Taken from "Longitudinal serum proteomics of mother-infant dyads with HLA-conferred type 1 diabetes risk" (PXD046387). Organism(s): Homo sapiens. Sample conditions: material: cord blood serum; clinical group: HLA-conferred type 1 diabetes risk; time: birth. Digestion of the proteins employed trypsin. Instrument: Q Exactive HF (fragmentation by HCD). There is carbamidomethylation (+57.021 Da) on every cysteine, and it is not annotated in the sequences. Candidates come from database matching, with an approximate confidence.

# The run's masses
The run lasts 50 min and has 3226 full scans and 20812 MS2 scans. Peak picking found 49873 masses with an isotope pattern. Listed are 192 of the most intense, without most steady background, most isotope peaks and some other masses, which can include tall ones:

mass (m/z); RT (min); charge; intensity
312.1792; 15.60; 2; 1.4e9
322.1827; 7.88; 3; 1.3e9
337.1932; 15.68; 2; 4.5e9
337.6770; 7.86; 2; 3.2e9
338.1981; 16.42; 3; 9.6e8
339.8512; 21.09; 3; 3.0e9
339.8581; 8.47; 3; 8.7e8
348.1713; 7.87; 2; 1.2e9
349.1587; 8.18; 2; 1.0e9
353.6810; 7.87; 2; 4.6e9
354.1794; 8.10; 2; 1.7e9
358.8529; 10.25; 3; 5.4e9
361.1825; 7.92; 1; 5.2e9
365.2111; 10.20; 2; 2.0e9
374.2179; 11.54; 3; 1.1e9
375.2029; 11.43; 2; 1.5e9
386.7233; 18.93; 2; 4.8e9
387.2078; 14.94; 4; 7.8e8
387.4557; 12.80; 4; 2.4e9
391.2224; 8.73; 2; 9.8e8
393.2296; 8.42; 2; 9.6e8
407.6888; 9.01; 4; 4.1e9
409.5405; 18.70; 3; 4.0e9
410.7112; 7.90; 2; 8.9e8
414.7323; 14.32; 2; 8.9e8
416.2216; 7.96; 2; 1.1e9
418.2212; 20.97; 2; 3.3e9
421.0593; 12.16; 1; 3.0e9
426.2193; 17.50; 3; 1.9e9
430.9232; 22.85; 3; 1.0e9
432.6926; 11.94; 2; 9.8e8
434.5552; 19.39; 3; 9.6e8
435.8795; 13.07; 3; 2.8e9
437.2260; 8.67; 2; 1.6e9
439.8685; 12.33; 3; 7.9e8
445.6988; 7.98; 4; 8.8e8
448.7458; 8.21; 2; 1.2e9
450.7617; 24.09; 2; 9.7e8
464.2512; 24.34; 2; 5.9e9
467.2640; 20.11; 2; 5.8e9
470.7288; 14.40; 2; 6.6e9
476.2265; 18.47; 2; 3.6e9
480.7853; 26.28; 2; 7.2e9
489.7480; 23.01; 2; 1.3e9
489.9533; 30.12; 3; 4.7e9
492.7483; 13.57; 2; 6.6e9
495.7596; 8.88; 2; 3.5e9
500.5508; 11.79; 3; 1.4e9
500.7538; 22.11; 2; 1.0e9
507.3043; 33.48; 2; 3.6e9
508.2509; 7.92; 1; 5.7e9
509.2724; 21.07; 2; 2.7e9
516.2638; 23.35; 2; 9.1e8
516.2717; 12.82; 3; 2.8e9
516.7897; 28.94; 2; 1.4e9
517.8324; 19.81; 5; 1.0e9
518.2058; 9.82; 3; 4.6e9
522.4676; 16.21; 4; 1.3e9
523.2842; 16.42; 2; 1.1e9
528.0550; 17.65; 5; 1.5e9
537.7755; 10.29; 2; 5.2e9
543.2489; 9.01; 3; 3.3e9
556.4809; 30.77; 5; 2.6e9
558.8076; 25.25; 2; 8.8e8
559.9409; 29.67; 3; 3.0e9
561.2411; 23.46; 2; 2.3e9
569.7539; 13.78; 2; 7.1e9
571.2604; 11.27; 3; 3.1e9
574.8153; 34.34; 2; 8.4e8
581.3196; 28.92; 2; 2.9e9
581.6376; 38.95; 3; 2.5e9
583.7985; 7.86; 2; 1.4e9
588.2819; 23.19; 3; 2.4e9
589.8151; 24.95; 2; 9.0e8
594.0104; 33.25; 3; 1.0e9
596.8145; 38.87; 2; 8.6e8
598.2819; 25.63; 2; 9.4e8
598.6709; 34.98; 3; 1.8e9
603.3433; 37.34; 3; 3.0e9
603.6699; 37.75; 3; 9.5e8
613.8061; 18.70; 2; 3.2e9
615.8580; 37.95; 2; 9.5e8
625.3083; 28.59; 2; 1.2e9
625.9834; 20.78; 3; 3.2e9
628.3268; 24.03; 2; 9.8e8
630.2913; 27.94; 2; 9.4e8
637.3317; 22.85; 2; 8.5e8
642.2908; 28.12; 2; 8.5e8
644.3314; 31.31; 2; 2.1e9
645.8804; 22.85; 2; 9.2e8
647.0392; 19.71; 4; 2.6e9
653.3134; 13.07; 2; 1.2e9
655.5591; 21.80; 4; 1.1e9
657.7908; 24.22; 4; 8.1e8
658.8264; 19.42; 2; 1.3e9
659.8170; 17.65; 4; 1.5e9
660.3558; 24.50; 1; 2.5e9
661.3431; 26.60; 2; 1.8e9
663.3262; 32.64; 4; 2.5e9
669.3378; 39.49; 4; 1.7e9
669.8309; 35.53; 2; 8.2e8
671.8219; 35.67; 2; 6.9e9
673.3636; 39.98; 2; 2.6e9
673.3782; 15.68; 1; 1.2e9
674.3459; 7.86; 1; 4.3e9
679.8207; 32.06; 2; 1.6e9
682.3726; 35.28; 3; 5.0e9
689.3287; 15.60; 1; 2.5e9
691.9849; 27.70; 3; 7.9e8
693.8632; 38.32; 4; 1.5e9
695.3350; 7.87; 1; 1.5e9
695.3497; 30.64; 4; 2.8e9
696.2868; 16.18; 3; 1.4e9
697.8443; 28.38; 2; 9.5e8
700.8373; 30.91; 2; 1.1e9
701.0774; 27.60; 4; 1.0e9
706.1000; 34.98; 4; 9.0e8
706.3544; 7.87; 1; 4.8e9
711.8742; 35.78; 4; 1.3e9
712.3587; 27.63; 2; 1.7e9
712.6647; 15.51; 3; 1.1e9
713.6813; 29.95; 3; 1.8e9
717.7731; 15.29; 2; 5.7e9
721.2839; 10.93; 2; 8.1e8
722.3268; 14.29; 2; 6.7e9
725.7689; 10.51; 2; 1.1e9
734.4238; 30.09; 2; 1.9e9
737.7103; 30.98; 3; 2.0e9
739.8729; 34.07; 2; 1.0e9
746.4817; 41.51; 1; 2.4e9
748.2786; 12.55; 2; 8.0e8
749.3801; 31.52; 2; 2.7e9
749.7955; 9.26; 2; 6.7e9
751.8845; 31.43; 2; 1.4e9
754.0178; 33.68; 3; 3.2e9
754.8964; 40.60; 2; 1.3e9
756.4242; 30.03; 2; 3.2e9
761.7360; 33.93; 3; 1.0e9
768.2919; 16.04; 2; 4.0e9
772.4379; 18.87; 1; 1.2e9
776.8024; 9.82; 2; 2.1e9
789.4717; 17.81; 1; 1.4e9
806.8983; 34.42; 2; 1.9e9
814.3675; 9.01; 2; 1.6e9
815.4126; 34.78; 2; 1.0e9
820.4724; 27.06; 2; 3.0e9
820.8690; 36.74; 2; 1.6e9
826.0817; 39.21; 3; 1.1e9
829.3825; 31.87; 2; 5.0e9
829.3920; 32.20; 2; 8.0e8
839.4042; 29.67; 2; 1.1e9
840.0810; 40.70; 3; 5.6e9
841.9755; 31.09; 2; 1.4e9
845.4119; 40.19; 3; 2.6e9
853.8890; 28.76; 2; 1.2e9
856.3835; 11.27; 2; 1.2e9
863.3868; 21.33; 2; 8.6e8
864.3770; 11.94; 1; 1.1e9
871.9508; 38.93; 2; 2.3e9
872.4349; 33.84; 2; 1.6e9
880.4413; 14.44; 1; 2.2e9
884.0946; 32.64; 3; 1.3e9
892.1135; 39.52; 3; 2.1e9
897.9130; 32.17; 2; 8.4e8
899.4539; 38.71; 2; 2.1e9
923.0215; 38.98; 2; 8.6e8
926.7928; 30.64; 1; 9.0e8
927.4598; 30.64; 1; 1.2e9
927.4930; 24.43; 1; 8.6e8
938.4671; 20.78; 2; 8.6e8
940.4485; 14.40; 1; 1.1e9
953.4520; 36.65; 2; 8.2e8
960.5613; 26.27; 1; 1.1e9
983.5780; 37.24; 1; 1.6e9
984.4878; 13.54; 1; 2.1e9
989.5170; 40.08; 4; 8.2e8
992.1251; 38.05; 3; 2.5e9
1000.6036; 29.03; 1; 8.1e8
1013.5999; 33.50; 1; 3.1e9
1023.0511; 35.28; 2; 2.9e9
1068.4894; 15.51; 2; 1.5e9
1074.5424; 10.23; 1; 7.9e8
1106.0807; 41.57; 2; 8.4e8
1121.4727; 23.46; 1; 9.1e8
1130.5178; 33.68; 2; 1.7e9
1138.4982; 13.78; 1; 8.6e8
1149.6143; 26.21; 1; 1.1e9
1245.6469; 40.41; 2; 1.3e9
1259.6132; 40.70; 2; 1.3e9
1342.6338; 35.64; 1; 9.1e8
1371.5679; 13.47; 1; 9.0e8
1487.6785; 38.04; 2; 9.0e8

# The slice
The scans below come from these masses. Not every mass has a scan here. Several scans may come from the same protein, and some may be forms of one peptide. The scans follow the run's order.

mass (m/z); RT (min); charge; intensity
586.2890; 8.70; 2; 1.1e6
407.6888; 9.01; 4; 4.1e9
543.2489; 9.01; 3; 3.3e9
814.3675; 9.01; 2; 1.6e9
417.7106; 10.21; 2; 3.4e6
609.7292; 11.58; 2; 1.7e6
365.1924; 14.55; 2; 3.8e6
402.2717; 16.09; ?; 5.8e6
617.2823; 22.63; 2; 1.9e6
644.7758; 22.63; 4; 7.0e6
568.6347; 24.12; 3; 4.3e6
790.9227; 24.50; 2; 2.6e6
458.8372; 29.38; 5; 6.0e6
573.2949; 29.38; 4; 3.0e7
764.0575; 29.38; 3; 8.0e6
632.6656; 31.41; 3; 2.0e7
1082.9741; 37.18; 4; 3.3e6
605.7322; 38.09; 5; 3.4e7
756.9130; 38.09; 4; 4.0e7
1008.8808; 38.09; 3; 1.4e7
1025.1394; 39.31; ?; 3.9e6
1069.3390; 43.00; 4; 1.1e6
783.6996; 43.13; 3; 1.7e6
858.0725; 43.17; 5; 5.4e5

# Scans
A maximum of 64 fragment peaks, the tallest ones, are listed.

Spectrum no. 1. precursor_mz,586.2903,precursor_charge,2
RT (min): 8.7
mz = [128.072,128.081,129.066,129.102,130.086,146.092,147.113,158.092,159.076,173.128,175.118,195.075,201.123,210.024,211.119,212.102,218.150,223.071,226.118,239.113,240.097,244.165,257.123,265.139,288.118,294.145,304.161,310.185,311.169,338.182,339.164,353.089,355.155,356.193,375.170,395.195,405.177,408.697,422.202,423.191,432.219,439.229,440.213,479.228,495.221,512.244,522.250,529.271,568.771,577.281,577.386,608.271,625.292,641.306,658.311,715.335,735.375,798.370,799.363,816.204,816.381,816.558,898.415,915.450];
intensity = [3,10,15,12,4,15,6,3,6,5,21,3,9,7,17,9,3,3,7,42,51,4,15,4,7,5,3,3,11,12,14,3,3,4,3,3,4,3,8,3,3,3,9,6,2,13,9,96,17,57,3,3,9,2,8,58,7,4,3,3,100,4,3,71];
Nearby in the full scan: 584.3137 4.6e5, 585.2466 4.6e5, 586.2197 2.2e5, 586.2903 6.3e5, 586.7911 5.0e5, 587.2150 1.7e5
Match: QQVTGEPQER (99%)
From: Alpha-hemoglobin-stabilizing protein (AHSP, Q9NZD4)
Ion assignments: y1 175.118, y2 304.161, y3 432.219, y4 529.271, y5 658.311, y6 715.335, y7 816.381, y7++ 408.697, y8 915.450, b2 257.123, b3 356.193, y1-NH3 158.092, y4-NH3 512.244, y7-H2O 798.370, y7-NH3 799.363, y8-NH3 898.415, b2-H2O 239.113, b2-NH3 240.097, b3-H2O 338.182, b3-NH3 339.164, b4-H2O 439.229, b4-NH3 440.213, b6-H2O 625.292, p-H2O++ 577.281, TG internal 159.076, VT-CO internal 173.128, VT internal 201.123, PQ internal 226.118, TGE internal 288.118

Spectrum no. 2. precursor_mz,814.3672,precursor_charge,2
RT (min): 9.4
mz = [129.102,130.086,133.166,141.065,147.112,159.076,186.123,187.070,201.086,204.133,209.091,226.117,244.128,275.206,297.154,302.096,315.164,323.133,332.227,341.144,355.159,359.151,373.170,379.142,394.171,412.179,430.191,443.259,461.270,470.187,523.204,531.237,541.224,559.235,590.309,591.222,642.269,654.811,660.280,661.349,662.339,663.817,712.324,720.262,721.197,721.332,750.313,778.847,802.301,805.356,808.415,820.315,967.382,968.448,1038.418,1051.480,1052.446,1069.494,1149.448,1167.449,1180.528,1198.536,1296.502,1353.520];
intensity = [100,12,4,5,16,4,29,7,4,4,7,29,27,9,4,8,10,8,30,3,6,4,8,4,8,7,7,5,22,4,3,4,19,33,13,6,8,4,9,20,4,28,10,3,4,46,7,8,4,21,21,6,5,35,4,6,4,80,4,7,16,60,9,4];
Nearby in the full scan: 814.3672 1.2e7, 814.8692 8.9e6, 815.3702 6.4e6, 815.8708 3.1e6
Match: ADDKETCFAEEGKK (99%)
From: Albumin (ALB, P02768)
Ion assignments: y1 147.112, y2 275.206, y3 332.227, y4 461.270, y5 590.309, y6 661.349, y7 808.415, y8 968.448, y9 1069.494, y10 1198.536, y11++ 663.817, y12++ 721.332, y13++ 778.847, b2 187.070, b3 302.096, b4 430.191, b5 559.235, b6 660.280, b7 820.315, b8 967.382, b9 1038.418, b10 1167.449, b11 1296.502, b12 1353.520, y1-H2O 129.102, y1-NH3 130.086, y4-H2O 443.259, y9-H2O 1051.480, y10-H2O 1180.528, y11-H2O++ 654.811, y12-H2O++ 712.324, b4-H2O 412.179, b5-H2O 541.224, b6-H2O 642.269, b7-H2O 802.301, b10-H2O 1149.448, a2 159.076, a5 531.237, p-H2O++ 805.356, GK internal 186.123, AE internal 201.086, DK internal 244.128, EGK-H2O internal 297.154, EGK internal 315.164, DKE-H2O internal 355.159, DKE internal 373.170, CFA internal 379.142

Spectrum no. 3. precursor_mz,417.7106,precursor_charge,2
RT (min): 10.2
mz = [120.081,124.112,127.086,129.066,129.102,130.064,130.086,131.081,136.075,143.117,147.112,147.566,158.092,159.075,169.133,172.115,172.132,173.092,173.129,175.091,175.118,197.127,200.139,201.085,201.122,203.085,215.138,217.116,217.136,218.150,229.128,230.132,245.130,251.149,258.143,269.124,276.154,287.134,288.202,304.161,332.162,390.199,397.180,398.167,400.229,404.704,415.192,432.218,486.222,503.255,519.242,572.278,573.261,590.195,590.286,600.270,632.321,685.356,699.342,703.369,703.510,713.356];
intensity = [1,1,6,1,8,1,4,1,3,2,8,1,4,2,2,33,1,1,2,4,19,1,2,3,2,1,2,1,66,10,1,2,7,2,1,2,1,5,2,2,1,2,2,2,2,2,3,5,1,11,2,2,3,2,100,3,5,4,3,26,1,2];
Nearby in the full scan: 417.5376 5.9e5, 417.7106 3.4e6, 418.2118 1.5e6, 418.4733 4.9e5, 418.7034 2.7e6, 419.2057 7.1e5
Match: MLSAQER (99%)
From: Hemoglobin subunit mu (HBM, Q6B0K9) (or a close relative)
Ion assignments: y1 175.118, y2 304.161, y3 432.218, y4 503.255, y5 590.286, y6 703.369, b2 245.130, b3 332.162, y1-NH3 158.092, y2-NH3 287.134, y3-NH3 415.192, y5-H2O 572.278, y5-NH3 573.261, y6-H2O 685.356, a2 217.136, SA-CO internal 131.081, SA internal 159.075, LS-CO internal 173.129, LS internal 201.122

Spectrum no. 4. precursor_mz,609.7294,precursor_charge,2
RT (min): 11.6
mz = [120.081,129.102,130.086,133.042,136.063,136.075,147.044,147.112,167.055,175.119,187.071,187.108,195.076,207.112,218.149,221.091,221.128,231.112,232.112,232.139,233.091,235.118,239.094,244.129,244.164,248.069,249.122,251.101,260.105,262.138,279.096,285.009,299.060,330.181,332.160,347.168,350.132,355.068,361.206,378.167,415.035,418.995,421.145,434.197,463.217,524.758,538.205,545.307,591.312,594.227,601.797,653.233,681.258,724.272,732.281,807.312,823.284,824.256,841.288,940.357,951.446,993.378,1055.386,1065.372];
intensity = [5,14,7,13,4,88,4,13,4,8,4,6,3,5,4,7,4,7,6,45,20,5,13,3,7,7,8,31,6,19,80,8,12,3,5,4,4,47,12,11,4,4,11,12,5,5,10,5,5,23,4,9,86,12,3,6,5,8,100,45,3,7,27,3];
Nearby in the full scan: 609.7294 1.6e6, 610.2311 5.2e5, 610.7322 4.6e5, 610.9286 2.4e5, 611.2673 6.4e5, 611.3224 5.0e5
Match: YDVCSCSDGR (99%)
From: von Willebrand factor (VWF, P04275)
Ion assignments: y1 175.119, y2 232.139, y3 347.168, y4 434.197, y5 594.227, y6 681.258, y7 841.288, y7++ 421.145, y8 940.357, y9 1055.386, b2 279.096, b3 378.167, y7-H2O 823.284, y7-NH3 824.256, a2 251.101, VC-CO internal 232.112, CS internal 248.069, VC internal 260.105, imm C(cam) 133.042, imm Y 136.075

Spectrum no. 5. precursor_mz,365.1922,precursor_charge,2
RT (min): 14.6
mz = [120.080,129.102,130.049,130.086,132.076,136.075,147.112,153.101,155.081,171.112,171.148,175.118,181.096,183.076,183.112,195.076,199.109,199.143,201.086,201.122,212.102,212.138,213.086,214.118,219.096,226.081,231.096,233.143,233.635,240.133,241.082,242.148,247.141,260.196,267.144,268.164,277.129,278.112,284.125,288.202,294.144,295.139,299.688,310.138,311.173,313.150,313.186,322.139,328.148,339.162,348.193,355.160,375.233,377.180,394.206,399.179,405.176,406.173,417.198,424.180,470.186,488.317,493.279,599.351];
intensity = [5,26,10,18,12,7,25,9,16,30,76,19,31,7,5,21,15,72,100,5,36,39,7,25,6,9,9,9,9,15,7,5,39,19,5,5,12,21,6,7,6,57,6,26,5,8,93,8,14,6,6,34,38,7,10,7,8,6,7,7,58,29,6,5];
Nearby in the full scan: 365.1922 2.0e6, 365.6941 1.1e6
Match: VVNPTEA (65%) or anything else (35%)
From: Thyroxine-binding globulin (SERPINA7, P05543), if the peptide is right
Ion assignments: y2 219.096, y4 417.198, b2 199.143, b3 313.186, y2-H2O 201.086, b5-H2O 493.279, a2 171.148, NPT-H2O internal 295.139, PTE-H2O internal 310.138, VNP internal 311.173, NPT internal 313.150, PTE internal 328.148

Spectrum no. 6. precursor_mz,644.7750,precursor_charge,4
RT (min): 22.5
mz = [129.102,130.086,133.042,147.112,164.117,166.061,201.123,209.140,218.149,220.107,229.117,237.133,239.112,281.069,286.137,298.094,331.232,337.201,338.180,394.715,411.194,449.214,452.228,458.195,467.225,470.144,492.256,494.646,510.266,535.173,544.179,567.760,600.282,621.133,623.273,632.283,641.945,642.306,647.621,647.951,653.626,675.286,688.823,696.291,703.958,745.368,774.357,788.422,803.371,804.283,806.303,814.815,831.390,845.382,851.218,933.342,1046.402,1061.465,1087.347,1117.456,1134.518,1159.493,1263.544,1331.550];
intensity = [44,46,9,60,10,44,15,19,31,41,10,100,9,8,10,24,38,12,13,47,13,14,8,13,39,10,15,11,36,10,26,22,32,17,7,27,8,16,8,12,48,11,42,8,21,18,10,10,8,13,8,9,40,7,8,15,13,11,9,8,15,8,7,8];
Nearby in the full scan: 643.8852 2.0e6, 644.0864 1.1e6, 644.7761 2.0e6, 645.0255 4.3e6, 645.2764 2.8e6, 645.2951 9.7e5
Match: no peptide assigned

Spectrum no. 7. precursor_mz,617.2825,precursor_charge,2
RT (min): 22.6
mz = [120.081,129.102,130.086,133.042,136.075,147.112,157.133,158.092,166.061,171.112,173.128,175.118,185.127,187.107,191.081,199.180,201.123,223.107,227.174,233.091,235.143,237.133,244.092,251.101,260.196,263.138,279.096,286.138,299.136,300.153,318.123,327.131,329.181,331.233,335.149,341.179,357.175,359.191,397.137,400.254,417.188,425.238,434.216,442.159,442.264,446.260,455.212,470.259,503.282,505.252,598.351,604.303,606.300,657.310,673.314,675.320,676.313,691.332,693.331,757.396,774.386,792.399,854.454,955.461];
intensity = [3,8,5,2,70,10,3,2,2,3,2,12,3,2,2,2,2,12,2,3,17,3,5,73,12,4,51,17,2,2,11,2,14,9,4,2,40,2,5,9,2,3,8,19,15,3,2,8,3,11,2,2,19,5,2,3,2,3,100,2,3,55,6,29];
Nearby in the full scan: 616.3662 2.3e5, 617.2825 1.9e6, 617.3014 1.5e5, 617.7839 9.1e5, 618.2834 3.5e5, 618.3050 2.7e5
Match: DYYVSTAVCR (99%)
From: Secreted phosphoprotein 24 (SPP2, Q13103)
Ion assignments: y1 175.118, y2 335.149, y3 434.216, y4 505.252, y5 606.300, y6 693.331, y7 792.399, y8 955.461, b2 279.096, b3 442.159, y1-NH3 158.092, y2-NH3 318.123, y3-NH3 417.188, y6-H2O 675.320, y7-H2O 774.386, a2 251.101, AV internal 171.112, VS internal 187.107, YV-CO internal 235.143, YV internal 263.138, YY-CO internal 299.136, YY internal 327.131, VSTA internal 359.191, imm C(cam) 133.042, imm Y 136.075

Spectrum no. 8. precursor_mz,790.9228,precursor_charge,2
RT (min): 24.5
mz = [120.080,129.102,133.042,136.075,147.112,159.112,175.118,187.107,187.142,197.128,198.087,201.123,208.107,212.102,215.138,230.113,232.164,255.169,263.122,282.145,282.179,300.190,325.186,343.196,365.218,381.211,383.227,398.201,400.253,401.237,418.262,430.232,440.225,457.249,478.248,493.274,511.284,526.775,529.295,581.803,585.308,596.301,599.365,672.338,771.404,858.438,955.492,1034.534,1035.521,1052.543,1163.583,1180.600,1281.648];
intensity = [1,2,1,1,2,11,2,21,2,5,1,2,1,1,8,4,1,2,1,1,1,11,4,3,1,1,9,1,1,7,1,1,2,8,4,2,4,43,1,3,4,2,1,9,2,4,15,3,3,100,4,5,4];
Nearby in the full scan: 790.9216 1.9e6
Match: SVLTQPPSVSGAPGQR (99%)
From: Immunoglobulin lambda variable 1-40 (IGLV1-40, P01703) (or a close relative)
Ion assignments: y1 175.118, y4 457.249, y6 585.308, y7 672.338, y8 771.404, y9 858.438, y10 955.492, y10++ 478.248, y11 1052.543, y11++ 526.775, y12 1180.600, y13 1281.648, b2 187.107, b3 300.190, b4 401.237, b5 529.295, y4-NH3 440.225, y11-H2O 1034.534, y11-NH3 1035.521, y12-NH3 1163.583, y12-H2O++ 581.803, b3-H2O 282.179, b4-H2O 383.227, b5-H2O 511.284, a2 159.112, LT-CO internal 187.142, LT-H2O internal 197.128, TQ-H2O internal 212.102, LT internal 215.138, TQ internal 230.113, PPS internal 282.145, LTQ-H2O internal 325.186, LTQ internal 343.196, PPSV internal 381.211

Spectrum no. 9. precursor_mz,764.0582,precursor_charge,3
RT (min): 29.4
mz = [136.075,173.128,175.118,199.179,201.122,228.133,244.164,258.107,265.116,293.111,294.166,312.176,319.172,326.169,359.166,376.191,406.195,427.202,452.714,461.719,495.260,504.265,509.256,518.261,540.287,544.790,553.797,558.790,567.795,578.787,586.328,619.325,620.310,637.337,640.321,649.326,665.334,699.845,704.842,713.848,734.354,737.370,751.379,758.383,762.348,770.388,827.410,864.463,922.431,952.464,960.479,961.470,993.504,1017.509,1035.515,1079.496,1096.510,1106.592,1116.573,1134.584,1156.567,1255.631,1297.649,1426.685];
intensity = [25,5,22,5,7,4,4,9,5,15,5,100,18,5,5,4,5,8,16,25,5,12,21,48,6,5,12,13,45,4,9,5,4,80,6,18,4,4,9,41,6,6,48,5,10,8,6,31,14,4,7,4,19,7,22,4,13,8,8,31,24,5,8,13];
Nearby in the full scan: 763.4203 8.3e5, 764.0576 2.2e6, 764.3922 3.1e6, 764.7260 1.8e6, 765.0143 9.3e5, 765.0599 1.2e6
Match: EGAIHREELVYELNPLDHR (99%)
From: Complement C4-A (C4A, P0C0L4) (or a close relative)
Ion assignments: y1 175.118, y2 312.176, y3 427.202, y4 540.287, y5 637.337, y5++ 319.172, y6 751.379, y6++ 376.191, y7 864.463, y8 993.504, y9 1156.567, y9++ 578.787, y10 1255.631, y15++ 960.479, b3 258.107, b8 922.431, b8++ 461.719, b9 1035.515, b9++ 518.261, b10 1134.584, b10++ 567.795, b11 1297.649, b11++ 649.326, b12 1426.685, b12++ 713.848, b13++ 770.388, b14++ 827.410, y2-H2O 294.166, y5-H2O 619.325, y5-NH3 620.310, y6-NH3 734.354, b8-H2O++ 452.714, b9-H2O 1017.509, b9-H2O++ 509.256, b10-H2O 1116.573, b10-H2O++ 558.790, b11-H2O++ 640.321, b12-H2O++ 704.842, a10 1106.592, p-NH3+++ 758.383, LN internal 228.133, YE-CO internal 265.116, YE internal 293.111, PLD internal 326.169, YEL internal 406.195, imm Y 136.075

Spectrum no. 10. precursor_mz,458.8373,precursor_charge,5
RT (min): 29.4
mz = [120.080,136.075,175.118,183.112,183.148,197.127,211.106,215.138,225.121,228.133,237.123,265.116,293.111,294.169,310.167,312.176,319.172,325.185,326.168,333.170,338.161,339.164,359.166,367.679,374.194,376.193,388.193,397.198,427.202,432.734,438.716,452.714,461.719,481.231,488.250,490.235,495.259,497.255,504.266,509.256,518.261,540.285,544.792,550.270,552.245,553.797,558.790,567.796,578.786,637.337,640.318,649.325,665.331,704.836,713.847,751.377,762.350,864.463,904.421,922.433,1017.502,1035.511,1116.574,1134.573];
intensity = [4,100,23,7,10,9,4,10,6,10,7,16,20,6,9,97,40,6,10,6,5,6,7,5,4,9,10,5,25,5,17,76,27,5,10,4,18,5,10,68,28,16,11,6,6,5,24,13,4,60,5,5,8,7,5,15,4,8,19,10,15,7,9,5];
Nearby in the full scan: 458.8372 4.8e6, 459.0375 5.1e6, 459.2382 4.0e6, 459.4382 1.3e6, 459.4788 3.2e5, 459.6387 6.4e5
Same neutral mass as scan 9, at another charge and at about the same time. Recurring here: that scan's y3, y4, y5, y5++, y6, y6++, y7 and y9++.
Match: EGAIHREELVYELNPLDHR (99%)
From: Complement C4-A (C4A, P0C0L4) (or a close relative)
Ion assignments: y1 175.118, y2 312.176, y3 427.202, y4 540.285, y5 637.337, y5++ 319.172, y6 751.377, y6++ 376.193, y7 864.463, y7++ 432.734, y8++ 497.255, y9++ 578.786, b7++ 397.198, b8 922.433, b8++ 461.719, b9 1035.511, b9++ 518.261, b10 1134.573, b10++ 567.796, b11++ 649.325, b12++ 713.847, y5-H2O++ 310.167, y6-NH3++ 367.679, y8-H2O++ 488.250, b5-H2O 490.235, b7-H2O++ 388.193, b8-H2O 904.421, b8-H2O++ 452.714, b9-H2O 1017.502, b9-H2O++ 509.256, b10-H2O 1116.574, b10-H2O++ 558.790, b11-H2O++ 640.318, b12-H2O++ 704.836, LN internal 228.133, YE-CO internal 265.116, YE internal 293.111, LNP internal 325.185, PLD internal 326.168, HREE internal 552.245, imm Y 136.075

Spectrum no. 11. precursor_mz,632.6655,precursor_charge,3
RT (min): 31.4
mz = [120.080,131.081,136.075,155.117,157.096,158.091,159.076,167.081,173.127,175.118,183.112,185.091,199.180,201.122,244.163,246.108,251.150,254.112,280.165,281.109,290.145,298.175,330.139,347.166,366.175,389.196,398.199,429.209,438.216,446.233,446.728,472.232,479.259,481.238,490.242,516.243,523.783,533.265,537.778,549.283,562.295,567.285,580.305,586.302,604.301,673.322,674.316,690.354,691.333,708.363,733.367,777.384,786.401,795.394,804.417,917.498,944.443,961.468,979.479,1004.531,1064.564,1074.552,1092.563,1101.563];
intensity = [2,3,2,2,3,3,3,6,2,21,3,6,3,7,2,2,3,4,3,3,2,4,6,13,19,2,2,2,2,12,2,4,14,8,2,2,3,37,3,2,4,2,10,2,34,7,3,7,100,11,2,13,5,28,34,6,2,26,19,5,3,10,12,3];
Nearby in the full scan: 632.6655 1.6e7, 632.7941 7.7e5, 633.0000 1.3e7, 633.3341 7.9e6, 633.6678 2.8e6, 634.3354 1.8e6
Match: not identified

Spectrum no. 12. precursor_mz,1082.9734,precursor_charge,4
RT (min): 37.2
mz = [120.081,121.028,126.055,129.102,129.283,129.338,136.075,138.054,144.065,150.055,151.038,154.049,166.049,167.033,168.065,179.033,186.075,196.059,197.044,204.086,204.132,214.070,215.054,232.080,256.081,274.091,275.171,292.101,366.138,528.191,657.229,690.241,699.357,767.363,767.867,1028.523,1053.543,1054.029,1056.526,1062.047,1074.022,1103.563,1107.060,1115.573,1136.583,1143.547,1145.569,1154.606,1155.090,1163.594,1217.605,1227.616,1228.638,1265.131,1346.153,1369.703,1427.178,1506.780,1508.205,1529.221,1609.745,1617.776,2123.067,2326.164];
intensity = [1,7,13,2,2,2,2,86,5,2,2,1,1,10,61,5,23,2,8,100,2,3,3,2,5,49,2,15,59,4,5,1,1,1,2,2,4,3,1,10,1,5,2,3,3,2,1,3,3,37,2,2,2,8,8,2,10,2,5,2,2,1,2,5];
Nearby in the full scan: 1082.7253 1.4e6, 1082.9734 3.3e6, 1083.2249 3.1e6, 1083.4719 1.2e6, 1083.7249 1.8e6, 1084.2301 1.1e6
Match: VDKDLQSLEDILHQVEN(HexNAc4Hex5NeuAc2)K as its M+1 isotope (90%)
From: Fibrinogen gamma chain (FGG, P02679)
Ion assignments: b6 699.357, b9 1028.523, b10 1143.547, b12 1369.703, b13 1506.780, y1-H2O 129.102, HexNAc fragment 138.054, HexNAc fragment 144.065, HexNAc-2H2O 168.065, HexNAc-H2O 186.075, HexNAc 204.086, NeuAc-H2O 274.091, NeuAc 292.101, HexHexNAc 366.138, Hex2HexNAc 528.191, HexHexNAcNeuAc 657.229, Y0++ 1062.047, Y1++ 1163.594, Y2++ 1265.131, Y3++ 1346.153, Y4++ 1427.178, Y5++ 1508.205, Y0 2123.067, Y1 2326.164

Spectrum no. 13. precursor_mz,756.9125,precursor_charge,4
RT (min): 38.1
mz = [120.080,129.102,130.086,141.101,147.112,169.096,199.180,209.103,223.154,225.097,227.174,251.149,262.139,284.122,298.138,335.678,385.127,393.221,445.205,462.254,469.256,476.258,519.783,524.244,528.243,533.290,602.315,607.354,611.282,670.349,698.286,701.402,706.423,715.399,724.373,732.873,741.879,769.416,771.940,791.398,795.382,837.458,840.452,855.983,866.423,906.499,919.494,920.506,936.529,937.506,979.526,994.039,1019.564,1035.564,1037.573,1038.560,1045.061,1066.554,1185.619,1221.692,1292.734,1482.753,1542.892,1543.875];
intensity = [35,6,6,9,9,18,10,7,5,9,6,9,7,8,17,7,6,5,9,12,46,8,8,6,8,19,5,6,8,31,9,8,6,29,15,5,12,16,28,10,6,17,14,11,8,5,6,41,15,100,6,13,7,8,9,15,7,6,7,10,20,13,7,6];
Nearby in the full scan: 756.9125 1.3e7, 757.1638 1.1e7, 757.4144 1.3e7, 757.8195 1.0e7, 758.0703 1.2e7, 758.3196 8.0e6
Match: LLSHCLLVTLAAHLPAEFTPAVHASLDK (99%)
From: Hemoglobin subunit alpha (HBA1, P69905) (or a close relative)
Ion assignments: y1 147.112, y2 262.139, y4 462.254, y5 533.290, y6 670.349, y6++ 335.678, y7 769.416, y8 840.452, y9 937.506, y9++ 469.256, y10 1038.560, y10++ 519.783, y11 1185.619, y14 1482.753, y14++ 741.879, y20++ 1045.061, b2 227.174, b6 724.373, b7 837.458, b8 936.529, b9 1037.573, b11 1221.692, b12 1292.734, b13++ 715.399, b14++ 771.940, b16++ 855.983, b17++ 920.506, b18++ 994.039, y1-H2O 129.102, y1-NH3 130.086, y9-H2O 919.494, y14-H2O++ 732.873, b9-H2O 1019.564, b19-H2O++ 1035.564, a2 199.180, PA-CO internal 141.101, PA internal 169.096, AH internal 209.103, HL-CO internal 223.154, SH internal 225.097, HL internal 251.149, PAE internal 298.138, SHC internal 385.127, LAAH internal 393.221, PAEF internal 445.205, PAVHA internal 476.258, imm F 120.080

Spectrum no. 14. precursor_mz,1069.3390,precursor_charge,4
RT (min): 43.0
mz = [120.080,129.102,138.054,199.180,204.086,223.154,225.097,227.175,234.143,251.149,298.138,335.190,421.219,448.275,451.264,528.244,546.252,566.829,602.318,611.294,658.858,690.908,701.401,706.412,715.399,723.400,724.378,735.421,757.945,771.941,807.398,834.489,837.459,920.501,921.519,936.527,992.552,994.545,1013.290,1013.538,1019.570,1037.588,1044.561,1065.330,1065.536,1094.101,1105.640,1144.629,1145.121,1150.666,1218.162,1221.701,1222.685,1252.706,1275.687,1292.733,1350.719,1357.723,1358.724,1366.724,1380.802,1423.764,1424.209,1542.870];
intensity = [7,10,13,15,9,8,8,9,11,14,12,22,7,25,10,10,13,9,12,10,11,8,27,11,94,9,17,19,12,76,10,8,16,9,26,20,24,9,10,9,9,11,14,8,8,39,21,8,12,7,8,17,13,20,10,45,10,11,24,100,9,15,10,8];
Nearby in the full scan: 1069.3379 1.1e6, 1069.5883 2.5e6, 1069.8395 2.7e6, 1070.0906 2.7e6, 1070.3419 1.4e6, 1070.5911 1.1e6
Match: LLSHCLLVTLAAHLPAEFTP(ox)AVHASLDKFLASVSTVLTSK (40%) or LLSHCLLVTLAAHLPAEFTPAVH(ox)ASLDKFLASVSTVLTSK (30%) or anything else (30%)
Same sequence; the site is what is uncertain.
From: Hemoglobin subunit alpha (HBA1, P69905) (or a close relative), if the peptide is right
Ion assignments for the first candidate: y2 234.143, y3 335.190, y4 448.275, y7 735.421, y8 834.489, y9 921.519, y10 992.552, y11 1105.640, y12 1252.706, y13 1380.802, y13++ 690.908, y21++ 1094.101, y22++ 1144.629, y23++ 1218.162, y26++ 1366.724, b2 227.175, b4 451.264, b5 611.294, b6 724.378, b7 837.459, b8 936.527, b10 1150.666, b11 1221.701, b12 1292.733, b13++ 715.399, b14 1542.870, b14++ 771.941, b17++ 920.501, b19++ 1044.561, y1-H2O 129.102, y26-H2O++ 1357.723, b9-H2O 1019.570, b10-H2O++ 566.829, a2 199.180, HL-CO internal 223.154, SH internal 225.097, HL internal 251.149, PAE internal 298.138, P(ox)AVH internal 421.219, PAEFT internal 546.252, imm F 120.080

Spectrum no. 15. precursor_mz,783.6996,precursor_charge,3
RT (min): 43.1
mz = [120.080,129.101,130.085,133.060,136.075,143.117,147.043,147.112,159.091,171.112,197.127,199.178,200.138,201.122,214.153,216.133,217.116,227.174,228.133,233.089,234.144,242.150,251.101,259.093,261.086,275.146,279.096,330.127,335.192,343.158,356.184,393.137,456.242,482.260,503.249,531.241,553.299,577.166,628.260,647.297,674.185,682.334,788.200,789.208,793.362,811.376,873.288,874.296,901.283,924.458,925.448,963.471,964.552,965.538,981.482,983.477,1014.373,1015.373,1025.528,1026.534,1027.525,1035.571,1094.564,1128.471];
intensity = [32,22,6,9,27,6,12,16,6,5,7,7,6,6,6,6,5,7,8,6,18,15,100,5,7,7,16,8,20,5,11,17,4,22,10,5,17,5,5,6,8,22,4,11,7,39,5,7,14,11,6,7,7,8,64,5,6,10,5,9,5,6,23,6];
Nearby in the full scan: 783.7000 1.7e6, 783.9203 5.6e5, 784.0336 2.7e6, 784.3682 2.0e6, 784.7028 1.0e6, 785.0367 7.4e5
Match: DYNLNDILLQLGIEEAFTSK with an iron(III) ion in place of three protons (+52.911 Da) (unlocalised) (90%)
From: Alpha-1-antichymotrypsin (SERPINA3, P01011)
Ion assignments: y1 147.112, y2 234.144, y3 335.192, y4 482.260, y5 553.299, y6 682.334, y7 811.376, y8 924.458, y9 981.482, y10 1094.564, b2 279.096, b3 393.137, b6 788.200, b7 901.283, b8 1014.373, y1-H2O 129.101, y1-NH3 130.085, y2-H2O 216.133, y2-NH3 217.116, y3-H2O++ 159.091, y7-H2O 793.362, y9-H2O 963.471, b2-H2O 261.086, a2 251.101, a7 873.288, LG-CO internal 143.117, LG internal 171.112, IL-CO internal 199.178, NL-CO internal 200.138, LQ-CO internal 214.153, IL internal 227.174, NL internal 228.133, LQ internal 242.150, EE internal 259.093, EEA internal 330.127, imm F 120.080, imm Y 136.075

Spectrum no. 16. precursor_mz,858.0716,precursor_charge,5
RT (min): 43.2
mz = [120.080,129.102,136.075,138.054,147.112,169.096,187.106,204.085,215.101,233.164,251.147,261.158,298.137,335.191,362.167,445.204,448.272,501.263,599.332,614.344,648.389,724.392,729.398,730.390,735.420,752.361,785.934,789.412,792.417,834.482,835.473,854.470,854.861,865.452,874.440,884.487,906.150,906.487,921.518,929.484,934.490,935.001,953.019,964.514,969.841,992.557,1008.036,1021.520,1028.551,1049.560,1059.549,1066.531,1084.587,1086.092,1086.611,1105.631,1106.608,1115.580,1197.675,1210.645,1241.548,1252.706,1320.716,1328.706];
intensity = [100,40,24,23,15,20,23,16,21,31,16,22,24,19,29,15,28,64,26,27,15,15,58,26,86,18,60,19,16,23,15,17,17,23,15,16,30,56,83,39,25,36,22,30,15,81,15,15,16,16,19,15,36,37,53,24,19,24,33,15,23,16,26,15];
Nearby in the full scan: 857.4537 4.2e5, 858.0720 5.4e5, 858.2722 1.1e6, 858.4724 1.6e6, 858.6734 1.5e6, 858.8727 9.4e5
Match: LLS(fo)HCLLVTLAAHLPAEFTPAVHASLDKFLASVSTVLTSK (30%) or anything else (70%)
From: Hemoglobin subunit alpha (HBA1, P69905) (or a close relative), if the peptide is right
Ion assignments: y1 147.112, y3 335.191, y4 448.272, y6 648.389, y7 735.420, y8 834.482, y9 921.518, y10 992.557, y11 1105.631, y12 1252.706, y21++ 1086.092, y21+++ 724.392, y26+++ 906.150, b6 752.361, b7 865.452, b8 964.514, b12 1320.716, b13++ 729.398, b14++ 785.934, b17++ 934.490, b18++ 1008.036, y1-H2O 129.102, y20-H2O++ 1028.551, b19-H2O++ 1049.560, p-H2O^5 854.470, PA internal 169.096, SV internal 187.106, FL-CO internal 233.164, HL internal 251.147, FL internal 261.158, PAE internal 298.137, PAEF internal 445.204, imm F 120.080, y26+++ isotope 906.487

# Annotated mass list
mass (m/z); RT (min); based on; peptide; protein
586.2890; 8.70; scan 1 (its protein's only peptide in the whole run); QQVTGEPQER; AHSP (rests on one peptide)
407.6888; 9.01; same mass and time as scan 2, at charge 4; ADDKETCFAEEGKK; ALB
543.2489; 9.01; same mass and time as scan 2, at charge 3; ADDKETCFAEEGKK; ALB
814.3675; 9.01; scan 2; ADDKETCFAEEGKK; ALB
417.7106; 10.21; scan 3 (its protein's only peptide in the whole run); MLSAQER; HBM (or a close relative) (rests on one peptide)
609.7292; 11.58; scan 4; YDVCSCSDGR; VWF
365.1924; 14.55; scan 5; VVNPTEA (uncertain); SERPINA7, if the peptide is right
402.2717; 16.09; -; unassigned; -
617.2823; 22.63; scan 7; DYYVSTAVCR; SPP2
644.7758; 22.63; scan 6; unassigned; -
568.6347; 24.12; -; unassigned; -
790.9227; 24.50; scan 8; SVLTQPPSVSGAPGQR; IGLV1-40 (or a close relative)
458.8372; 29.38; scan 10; EGAIHREELVYELNPLDHR; C4A (or a close relative)
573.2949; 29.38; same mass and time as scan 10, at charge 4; EGAIHREELVYELNPLDHR; C4A (or a close relative)
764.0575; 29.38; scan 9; EGAIHREELVYELNPLDHR; C4A (or a close relative)
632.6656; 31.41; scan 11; unassigned; -
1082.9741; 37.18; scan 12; VDKDLQSLEDILHQVEN(HexNAc4Hex5NeuAc2)K as its M+1 isotope; FGG
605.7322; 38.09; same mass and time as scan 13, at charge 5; LLSHCLLVTLAAHLPAEFTPAVHASLDK; HBA1 (or a close relative)
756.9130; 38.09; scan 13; LLSHCLLVTLAAHLPAEFTPAVHASLDK; HBA1 (or a close relative)
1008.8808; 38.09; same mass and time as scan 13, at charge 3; LLSHCLLVTLAAHLPAEFTPAVHASLDK; HBA1 (or a close relative)
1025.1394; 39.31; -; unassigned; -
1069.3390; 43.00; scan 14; LLSHCLLVTLAAHLPAEFTP(ox)AVHASLDKFLASVSTVLTSK (only a guess); HBA1 (or a close relative), if the peptide is right
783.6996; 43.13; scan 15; DYNLNDILLQLGIEEAFTSK with an iron(III) ion in place of three protons (+52.911 Da); the site is not settled; SERPINA3
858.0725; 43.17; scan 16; LLS(fo)HCLLVTLAAHLPAEFTPAVHASLDKFLASVSTVLTSK (only a guess); HBA1 (or a close relative), if the peptide is right